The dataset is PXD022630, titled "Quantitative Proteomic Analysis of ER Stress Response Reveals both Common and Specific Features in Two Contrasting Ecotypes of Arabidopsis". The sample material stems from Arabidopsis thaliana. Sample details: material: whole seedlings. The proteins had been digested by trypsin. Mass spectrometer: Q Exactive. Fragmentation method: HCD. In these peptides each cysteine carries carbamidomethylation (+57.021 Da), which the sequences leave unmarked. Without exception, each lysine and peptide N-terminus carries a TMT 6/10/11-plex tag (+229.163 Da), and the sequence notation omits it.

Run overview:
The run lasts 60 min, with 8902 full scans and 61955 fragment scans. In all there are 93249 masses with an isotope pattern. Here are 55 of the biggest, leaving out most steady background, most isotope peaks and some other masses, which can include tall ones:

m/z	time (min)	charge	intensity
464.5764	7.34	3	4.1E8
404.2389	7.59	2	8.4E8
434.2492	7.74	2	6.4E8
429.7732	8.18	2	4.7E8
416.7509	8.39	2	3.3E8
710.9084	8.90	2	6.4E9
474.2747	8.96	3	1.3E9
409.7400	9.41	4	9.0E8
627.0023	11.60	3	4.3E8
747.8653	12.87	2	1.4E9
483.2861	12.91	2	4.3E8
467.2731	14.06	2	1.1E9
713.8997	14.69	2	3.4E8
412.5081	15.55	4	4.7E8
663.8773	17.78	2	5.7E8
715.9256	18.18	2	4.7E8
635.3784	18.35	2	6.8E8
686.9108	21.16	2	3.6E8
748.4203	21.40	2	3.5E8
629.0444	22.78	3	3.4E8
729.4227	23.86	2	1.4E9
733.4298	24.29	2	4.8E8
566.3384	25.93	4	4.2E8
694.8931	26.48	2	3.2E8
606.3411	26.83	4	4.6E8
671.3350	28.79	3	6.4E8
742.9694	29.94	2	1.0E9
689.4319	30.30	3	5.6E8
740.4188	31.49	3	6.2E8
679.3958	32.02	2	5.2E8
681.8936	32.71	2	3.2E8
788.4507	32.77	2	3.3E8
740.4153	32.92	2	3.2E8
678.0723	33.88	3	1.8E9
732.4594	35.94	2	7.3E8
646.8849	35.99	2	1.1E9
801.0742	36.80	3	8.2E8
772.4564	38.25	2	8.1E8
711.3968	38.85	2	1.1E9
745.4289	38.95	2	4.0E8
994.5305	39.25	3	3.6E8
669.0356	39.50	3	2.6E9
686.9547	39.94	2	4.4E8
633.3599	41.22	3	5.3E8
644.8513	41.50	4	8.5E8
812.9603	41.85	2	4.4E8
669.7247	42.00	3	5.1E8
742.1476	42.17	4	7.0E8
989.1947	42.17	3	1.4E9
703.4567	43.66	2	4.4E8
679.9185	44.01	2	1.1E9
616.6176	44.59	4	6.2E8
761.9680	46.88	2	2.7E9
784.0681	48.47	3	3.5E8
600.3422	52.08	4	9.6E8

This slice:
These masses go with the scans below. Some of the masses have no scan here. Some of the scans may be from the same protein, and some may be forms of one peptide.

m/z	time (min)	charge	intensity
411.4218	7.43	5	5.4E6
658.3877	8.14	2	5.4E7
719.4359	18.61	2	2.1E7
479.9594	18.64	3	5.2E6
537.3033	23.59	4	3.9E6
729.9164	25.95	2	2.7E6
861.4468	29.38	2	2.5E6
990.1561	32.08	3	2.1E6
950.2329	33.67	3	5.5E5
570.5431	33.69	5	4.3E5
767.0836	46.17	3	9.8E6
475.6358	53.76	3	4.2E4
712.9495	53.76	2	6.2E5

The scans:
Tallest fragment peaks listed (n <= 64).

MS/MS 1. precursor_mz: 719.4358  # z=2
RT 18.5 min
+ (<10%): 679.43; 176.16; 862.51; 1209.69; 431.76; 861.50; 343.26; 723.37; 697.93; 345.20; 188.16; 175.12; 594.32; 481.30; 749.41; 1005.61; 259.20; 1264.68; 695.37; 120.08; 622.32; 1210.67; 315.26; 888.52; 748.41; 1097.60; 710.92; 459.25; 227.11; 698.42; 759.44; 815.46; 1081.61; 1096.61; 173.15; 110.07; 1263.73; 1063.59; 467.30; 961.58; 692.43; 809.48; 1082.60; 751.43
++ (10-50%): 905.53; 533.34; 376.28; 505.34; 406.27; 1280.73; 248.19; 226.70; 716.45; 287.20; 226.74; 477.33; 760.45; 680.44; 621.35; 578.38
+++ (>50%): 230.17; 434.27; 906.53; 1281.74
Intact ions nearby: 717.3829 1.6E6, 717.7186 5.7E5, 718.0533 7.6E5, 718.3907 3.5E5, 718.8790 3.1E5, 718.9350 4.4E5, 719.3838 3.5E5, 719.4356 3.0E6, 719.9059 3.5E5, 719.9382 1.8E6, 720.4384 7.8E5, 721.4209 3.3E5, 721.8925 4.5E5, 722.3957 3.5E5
Call: GFVPETTTK
Reliability: 0.99
Source protein: Uncharacterized protein (AN1_LOCUS2794, A0A654EP11)
Annotation: tag ion (230.17), b(2) (434.27), y(6) (905.53), b(3) (533.34), y(1) (376.28), a(3) (505.34), a(2) (406.27), b(1) (287.20), y(2) (477.33), y(3) (578.38), y(4) (679.43), a(1) (259.20), immonium F (120.08), prec-17^2 (710.92), b(5) (759.44)

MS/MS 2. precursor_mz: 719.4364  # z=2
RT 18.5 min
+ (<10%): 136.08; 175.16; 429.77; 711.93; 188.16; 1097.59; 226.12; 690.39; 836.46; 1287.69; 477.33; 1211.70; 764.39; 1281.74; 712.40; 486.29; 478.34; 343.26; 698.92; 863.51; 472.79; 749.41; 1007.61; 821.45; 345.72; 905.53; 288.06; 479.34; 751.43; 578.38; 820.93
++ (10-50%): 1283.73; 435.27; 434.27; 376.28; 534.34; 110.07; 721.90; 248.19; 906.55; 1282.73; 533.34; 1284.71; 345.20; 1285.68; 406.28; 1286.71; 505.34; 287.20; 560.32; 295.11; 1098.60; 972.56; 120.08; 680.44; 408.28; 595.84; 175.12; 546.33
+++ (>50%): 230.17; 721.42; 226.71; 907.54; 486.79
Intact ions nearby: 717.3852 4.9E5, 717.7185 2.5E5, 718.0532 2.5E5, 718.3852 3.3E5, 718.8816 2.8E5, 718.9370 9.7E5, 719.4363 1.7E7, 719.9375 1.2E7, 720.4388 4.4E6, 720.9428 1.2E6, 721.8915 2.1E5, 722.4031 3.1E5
Same precursor as scan 1 and at about the same time. Shared peaks include that scan's b(1), b(2), b(3), y(1), y(2), y(3) and y(6).
Call: GFVPETTTK
Reliability: 0.99
Source protein: Uncharacterized protein (AN1_LOCUS2794, A0A654EP11)
Annotation: tag ion (230.17), b(2) (434.27), y(1) (376.28), b(3) (533.34), a(2) (406.28), a(3) (505.34), b(1) (287.20), immonium F (120.08), y(2) (477.33), y(6) (905.53), y(3) (578.38)

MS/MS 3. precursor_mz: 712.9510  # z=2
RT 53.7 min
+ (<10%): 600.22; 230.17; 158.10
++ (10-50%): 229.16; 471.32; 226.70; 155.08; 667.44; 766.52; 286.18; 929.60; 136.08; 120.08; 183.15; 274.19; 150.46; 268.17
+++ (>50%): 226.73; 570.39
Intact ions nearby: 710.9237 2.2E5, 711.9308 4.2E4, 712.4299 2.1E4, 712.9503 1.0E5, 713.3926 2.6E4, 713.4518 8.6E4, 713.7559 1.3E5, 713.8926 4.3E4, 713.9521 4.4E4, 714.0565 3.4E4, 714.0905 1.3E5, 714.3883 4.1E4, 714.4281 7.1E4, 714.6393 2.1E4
Call: IAGVPVYPIGPL
Reliability: 0.99
Source protein: UDP-glycosyltransferase 72E1 (UGT72E1, Q94A84)
Annotation: b(4) (570.39), y(2) (229.16), b(3) (471.32), GP internal (155.08), b(5) (667.44), b(6) (766.52), y(3) (286.18), immonium Y (136.08), y(3)-18 (268.17), tag ion (230.17)

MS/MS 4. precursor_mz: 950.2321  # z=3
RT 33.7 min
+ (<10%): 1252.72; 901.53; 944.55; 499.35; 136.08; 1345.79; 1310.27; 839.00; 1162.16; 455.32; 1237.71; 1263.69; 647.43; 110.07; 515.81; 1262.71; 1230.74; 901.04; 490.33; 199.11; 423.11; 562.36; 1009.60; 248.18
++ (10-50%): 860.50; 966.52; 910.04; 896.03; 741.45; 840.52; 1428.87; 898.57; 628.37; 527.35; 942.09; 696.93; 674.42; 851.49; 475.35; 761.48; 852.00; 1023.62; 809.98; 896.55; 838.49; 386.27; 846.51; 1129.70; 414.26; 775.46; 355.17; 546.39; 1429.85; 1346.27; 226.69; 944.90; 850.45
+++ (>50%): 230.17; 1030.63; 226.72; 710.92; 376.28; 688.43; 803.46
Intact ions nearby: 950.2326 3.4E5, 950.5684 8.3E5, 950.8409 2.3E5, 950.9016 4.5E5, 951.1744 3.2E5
Call: PSLFEYPKPTTVPTANTAVK
Reliability: 0.99
Source protein: 26S proteasome non-ATPase regulatory subunit 1 homolog A (RPN2A, O48844)
Annotation: tag ion (230.17), y(8) (1030.63), b(8)^2 (710.92), y(1) (376.28), b(5) (803.46), b(11)^2 (860.50), b(6) (966.52), b(12)^2 (910.04), b(3) (527.35), y(14)^2 (942.09), b(4) (674.42), b(11)-18^2 (851.49), y(2) (475.35), y(5) (761.48), b(11)-17^2 (852.00), y(15)^2 (1023.62), b(10)^2 (809.98), a(2) (386.27), y(9) (1129.70), b(2) (414.26), a(5) (775.46), y(3) (546.39), y(19)-18^2 (1252.72), b(12)-17^2 (901.53), prec-17^3 (944.55), a(3) (499.35), immonium Y (136.08), PK internal (455.32), y(4) (647.43), y(8)^2 (515.81), y(10) (1230.74), b(12)-18^2 (901.04), PT internal (199.11)

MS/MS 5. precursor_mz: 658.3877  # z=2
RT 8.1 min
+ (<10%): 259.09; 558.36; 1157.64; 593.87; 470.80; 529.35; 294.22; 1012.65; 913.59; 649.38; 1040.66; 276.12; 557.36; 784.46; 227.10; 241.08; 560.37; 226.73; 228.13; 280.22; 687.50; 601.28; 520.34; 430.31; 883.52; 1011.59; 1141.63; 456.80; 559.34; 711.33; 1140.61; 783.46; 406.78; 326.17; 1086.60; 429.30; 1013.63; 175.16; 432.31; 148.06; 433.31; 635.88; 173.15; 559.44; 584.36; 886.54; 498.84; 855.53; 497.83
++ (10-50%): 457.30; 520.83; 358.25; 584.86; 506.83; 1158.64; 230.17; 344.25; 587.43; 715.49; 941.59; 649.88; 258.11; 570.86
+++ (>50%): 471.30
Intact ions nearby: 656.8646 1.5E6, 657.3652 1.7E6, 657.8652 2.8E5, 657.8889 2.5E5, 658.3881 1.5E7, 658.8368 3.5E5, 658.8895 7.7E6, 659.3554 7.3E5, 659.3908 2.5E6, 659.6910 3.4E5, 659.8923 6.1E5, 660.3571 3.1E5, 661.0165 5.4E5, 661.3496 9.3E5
Call: KQPEVQE
Reliability: 0.99
Source protein: Uncharacterized protein At2g27730, mitochondrial (At2g27730, Q9ZUX4)
Annotation: b(4)^2 (471.30), b(5)^2 (520.83), b(6)^2 (584.86), tag ion (230.17), b(1) (587.43), b(2) (715.49), b(4) (941.59), prec-17^2 (649.88), y(2)-18 (258.11), y(2)-17 (259.09), a(5) (1012.65), a(4) (913.59), prec-18^2 (649.38), b(5) (1040.66), y(2) (276.12), PE internal (227.10), VQ internal (228.13), a(2) (687.50), y(5) (601.28), y(6)-18 (711.33), PEV internal (326.17), y(1) (148.06)

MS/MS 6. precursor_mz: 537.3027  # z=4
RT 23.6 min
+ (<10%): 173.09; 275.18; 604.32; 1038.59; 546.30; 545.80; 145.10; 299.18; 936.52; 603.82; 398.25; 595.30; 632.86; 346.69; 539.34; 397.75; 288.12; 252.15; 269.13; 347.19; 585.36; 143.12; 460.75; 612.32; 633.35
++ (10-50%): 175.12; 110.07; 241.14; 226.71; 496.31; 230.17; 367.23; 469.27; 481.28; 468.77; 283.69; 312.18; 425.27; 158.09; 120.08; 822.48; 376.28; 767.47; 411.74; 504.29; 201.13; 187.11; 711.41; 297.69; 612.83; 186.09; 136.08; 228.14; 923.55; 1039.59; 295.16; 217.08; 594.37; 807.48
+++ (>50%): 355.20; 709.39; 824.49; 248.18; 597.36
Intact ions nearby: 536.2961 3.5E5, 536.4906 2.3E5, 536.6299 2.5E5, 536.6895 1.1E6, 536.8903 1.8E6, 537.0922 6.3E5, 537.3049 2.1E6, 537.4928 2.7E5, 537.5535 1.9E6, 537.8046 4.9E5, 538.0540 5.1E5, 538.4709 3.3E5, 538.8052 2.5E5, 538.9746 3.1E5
Call: HNLDINATDVGGLTALHR
Reliability: 0.99
Source protein: EMB2036 (AXX17_At5g65980, A0A178UNR3)
Annotation: b(4)^2 (355.20), b(4) (709.39), y(8) (824.49), y(5) (597.36), y(1) (175.12), immonium H (110.07), b(2)^2 (241.14), y(4) (496.31), tag ion (230.17), b(1) (367.23), b(6)^2+i (469.27), b(2) (481.28), b(6)^2 (468.77), y(2) (312.18), y(3) (425.27), y(1)-17 (158.09), b(5) (822.48), y(7) (767.47), b(5)^2 (411.74), b(7)^2 (504.29), b(3)^2 (297.69), NA internal (186.09), NL internal (228.14), y(9) (923.55), y(10)+i (1039.59), y(2)-17 (295.16), TD internal (217.08), b(3) (594.37), AT internal (173.09), y(10) (1038.59), b(8)-17^2 (546.30), b(8)-18^2 (545.80), AT-28 internal (145.10), y(5)^2 (299.18), b(6) (936.52), b(4)-17^2 (346.69), ATD internal (288.12), b(4)-17^2+i (347.19), b(9)^2 (612.32)

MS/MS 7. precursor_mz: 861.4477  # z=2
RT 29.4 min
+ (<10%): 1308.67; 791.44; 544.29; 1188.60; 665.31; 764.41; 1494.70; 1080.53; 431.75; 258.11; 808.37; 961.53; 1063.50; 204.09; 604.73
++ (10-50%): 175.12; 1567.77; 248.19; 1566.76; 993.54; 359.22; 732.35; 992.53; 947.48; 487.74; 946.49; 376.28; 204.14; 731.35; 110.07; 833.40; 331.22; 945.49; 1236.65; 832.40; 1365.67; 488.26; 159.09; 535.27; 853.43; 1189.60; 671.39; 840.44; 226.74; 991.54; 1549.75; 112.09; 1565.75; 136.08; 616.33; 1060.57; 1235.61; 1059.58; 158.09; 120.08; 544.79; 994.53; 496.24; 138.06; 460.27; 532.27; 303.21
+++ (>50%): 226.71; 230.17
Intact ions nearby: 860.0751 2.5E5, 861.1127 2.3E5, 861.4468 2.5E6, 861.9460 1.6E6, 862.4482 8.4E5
Call: EEGADTLIEQMTR
Reliability: 0.99
Source protein: 26S proteasome non-ATPase regulatory subunit 1 homolog A (RPN2A, O48844) (or a close relative)
Annotation: tag ion (230.17), y(1) (175.12), b(1) (359.22), b(5) (731.35), a(1) (331.22), b(7) (945.49), b(6) (832.40), b(2) (488.26), y(4) (535.27), y(8) (991.54), immonium R-17 (112.09), b(4) (616.33), y(1)-17 (158.09), y(9)-18^2 (544.79), a(2) (460.27), EGA internal (258.11)

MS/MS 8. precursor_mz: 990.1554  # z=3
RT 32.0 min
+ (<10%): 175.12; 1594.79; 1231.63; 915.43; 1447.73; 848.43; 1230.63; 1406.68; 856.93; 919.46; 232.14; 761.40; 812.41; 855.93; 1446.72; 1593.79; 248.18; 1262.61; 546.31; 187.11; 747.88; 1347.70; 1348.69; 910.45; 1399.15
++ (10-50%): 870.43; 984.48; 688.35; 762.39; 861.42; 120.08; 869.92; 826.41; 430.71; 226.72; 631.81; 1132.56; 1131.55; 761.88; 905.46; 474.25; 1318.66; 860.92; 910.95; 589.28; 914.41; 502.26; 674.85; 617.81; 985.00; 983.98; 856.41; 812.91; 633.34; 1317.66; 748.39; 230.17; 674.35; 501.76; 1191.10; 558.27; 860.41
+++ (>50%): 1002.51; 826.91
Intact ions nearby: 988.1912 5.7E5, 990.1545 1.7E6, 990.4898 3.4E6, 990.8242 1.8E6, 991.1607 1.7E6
Call: EDDRDAPSFLFESVEPGSQSSNIGR
Reliability: 0.99
Source protein: Anthranilate synthase alpha subunit 2, chloroplastic (ASA2, P32069)
Annotation: y(10) (1002.51), b(12)^2+i (826.91), b(13)^2+i (870.43), prec-17^3 (984.48), b(10)^2 (688.35), b(11)^2+i (762.39), b(13)-17^2 (861.42), immonium F (120.08), b(13)^2 (869.92), b(12)^2 (826.41), b(5)^2 (430.71), b(9)^2 (631.81), y(11)+i (1132.56), y(11) (1131.55), b(11)^2 (761.88), y(9) (905.46), b(2) (474.25), y(13)+i (1318.66), b(13)-18^2 (860.92), b(14)-17^2 (910.95), b(3) (589.28), b(6)-17 (914.41), b(15)^2 (983.98), y(6) (633.34), y(13) (1317.66), tag ion (230.17), y(10)^2 (501.76), b(8)^2 (558.27), b(5) (860.41), y(1) (175.12), y(15)+i (1594.79), y(12)+i (1231.63), b(6)-17+i (915.43), y(14)+i (1447.73), y(8) (848.43), y(12) (1230.63), b(14)^2 (919.46), y(2) (232.14), y(7) (761.40), y(14) (1446.72), y(15) (1593.79), b(9) (1262.61), y(5) (546.31), SV internal (187.11), b(14)-18^2 (910.45)

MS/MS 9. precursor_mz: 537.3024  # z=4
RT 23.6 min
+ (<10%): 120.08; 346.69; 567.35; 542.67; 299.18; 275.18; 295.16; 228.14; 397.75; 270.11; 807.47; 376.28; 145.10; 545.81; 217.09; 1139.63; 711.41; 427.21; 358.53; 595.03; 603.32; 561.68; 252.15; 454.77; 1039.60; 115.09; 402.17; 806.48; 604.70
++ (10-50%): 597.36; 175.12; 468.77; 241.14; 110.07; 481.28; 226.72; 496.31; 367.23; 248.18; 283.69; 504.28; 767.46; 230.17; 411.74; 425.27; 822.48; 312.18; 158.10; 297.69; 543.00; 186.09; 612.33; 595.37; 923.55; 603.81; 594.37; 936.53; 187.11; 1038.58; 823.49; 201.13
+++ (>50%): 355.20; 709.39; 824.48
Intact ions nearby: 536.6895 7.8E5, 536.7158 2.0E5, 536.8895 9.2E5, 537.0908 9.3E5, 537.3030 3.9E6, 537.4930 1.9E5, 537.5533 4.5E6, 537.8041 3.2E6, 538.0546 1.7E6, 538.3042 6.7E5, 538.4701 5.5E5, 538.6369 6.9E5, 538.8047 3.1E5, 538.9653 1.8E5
Same precursor as scan 6 and at about the same time. The peaks in common include that scan's y(3), y(4), y(5), y(5)^2, y(7), y(8), y(9) and y(10).
Call: HNLDINATDVGGLTALHR
Reliability: 0.99
Source protein: EMB2036 (AXX17_At5g65980, A0A178UNR3)
Annotation: b(4)^2 (355.20), b(4) (709.39), y(8) (824.48), y(5) (597.36), y(1) (175.12), b(6)^2 (468.77), b(2)^2 (241.14), immonium H (110.07), b(2) (481.28), y(4) (496.31), b(1) (367.23), b(7)^2 (504.28), y(7) (767.46), tag ion (230.17), b(5)^2 (411.74), y(3) (425.27), b(5) (822.48), y(2) (312.18), y(1)-17 (158.10), b(3)^2 (297.69), NA internal (186.09), b(9)^2 (612.33), y(9) (923.55), b(9)-17^2 (603.81), b(3) (594.37), b(6) (936.53), y(10) (1038.58), b(5)+i (823.49), b(4)-17^2 (346.69), y(5)^2 (299.18), y(2)-17 (295.16), NL internal (228.14), b(8)-18^2 (545.81), TD internal (217.09), y(11) (1139.63), b(9)-18^2 (603.32), y(10)+i (1039.60), NATD internal (402.17), y(8)-18 (806.48)

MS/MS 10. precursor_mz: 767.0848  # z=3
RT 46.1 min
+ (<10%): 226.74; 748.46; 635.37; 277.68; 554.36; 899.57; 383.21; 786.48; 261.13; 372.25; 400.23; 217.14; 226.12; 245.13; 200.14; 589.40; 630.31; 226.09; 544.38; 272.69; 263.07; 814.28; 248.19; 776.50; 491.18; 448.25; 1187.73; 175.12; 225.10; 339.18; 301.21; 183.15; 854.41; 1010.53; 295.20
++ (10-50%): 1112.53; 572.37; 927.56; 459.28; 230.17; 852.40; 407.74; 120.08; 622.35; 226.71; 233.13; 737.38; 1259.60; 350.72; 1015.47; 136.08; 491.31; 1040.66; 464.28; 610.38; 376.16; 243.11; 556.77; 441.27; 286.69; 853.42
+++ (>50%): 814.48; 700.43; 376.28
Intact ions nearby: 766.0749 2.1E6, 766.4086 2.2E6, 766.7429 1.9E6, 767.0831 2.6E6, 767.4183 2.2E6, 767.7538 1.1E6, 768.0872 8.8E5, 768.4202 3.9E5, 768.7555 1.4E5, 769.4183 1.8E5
Call: AASLQNLIFPYDDMDK
Reliability: 0.99
Source protein: Ribonuclease III domain-containing protein RNC1, chloroplastic (RNC1, Q9SZV0)
Annotation: b(6) (814.48), b(5) (700.43), y(1) (376.28), y(7) (1112.53), b(4) (572.37), b(7) (927.56), b(3) (459.28), tag ion (230.17), y(5) (852.40), immonium F (120.08), y(3) (622.35), PY-28 internal (233.13), y(4) (737.38), y(8) (1259.60), y(6) (1015.47), immonium Y (136.08), y(2) (491.31), b(8) (1040.66), PYD internal (376.16), QN internal (243.11), y(7)^2 (556.77), b(3)-18 (441.27), y(5)+i (853.42), b(4)-18 (554.36), a(7) (899.57), a(6) (786.48), PY internal (261.13), b(2) (372.25), FP-28 internal (217.14), FP internal (245.13), y(8)^2 (630.31), a(4) (544.38), PYDD internal (491.18), b(9) (1187.73), b(1) (301.21), y(5)+2i (854.41)
Further peaks fit a co-eluting peptide: IYELM(ox)DAVDDYIPIPQR/3 at m/z 766.07, with y(1) (175.12), y(3) (400.23), y(5) (610.38), b(3) (635.37), b(4) (748.46), b(6) (1010.53)

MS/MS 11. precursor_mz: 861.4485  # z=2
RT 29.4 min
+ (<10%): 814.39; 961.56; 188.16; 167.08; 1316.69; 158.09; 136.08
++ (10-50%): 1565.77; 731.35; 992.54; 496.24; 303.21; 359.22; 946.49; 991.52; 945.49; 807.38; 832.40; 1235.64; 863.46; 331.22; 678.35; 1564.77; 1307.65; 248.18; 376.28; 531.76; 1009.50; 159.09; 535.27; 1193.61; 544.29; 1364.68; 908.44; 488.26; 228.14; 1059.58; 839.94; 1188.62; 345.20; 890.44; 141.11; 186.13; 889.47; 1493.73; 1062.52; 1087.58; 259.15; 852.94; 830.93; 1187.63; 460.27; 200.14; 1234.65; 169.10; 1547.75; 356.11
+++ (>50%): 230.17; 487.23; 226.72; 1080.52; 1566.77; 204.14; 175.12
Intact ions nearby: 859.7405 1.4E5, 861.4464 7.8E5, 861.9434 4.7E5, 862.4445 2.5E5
The same precursor as scan 7 and at about the same time. The peaks in common include that scan's b(1), b(2), b(5), b(6), b(7), y(1), y(4) and y(8).
Call: EEGADTLIEQMTR
Reliability: 0.99
Source protein: 26S proteasome non-ATPase regulatory subunit 1 homolog A (RPN2A, O48844) (or a close relative)
Annotation: tag ion (230.17), y(1) (175.12), b(5) (731.35), b(1) (359.22), b(7)+i (946.49), y(8) (991.52), b(7) (945.49), b(6) (832.40), a(1) (331.22), y(4) (535.27), b(2) (488.26), y(2)-17 (259.15), prec-17^2 (852.94), b(9) (1187.63), a(2) (460.27), y(11) (1234.65), b(12) (1547.75), b(6)-18 (814.39), y(1)-17 (158.09)

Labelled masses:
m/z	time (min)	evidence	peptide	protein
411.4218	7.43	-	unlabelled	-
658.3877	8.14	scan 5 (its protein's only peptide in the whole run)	KQPEVQE	At2g27730 (rests on one peptide)
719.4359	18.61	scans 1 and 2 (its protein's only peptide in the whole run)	GFVPETTTK	Uncharacterized protein (A0A654EP11) (rests on one peptide)
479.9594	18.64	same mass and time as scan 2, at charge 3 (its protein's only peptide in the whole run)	GFVPETTTK	Uncharacterized protein (A0A654EP11) (rests on one peptide)
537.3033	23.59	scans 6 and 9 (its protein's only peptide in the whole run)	HNLDINATDVGGLTALHR	EMB2036 (A0A178UNR3) (rests on one peptide)
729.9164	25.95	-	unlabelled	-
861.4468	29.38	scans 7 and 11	EEGADTLIEQMTR	RPN2A (or a close relative)
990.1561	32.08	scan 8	EDDRDAPSFLFESVEPGSQSSNIGR	ASA2
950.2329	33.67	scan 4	PSLFEYPKPTTVPTANTAVK	RPN2A
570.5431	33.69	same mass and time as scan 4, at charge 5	PSLFEYPKPTTVPTANTAVK	RPN2A
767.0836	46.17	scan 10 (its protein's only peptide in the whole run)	AASLQNLIFPYDDMDK	RNC1 (rests on one peptide)
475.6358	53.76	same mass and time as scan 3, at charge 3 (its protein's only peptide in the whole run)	IAGVPVYPIGPL	UGT72E1 (rests on one peptide)
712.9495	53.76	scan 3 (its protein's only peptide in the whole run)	IAGVPVYPIGPL	UGT72E1 (rests on one peptide)

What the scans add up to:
- Scans 4, 7 and 11: 2 peptides of 26S proteasome non-ATPase regulatory subunit 1 homolog A (RPN2A, O48844). These scans cover residues 570-582 and 818-837 of its 1004 residues. 1 of the peptides could also come from a close relative.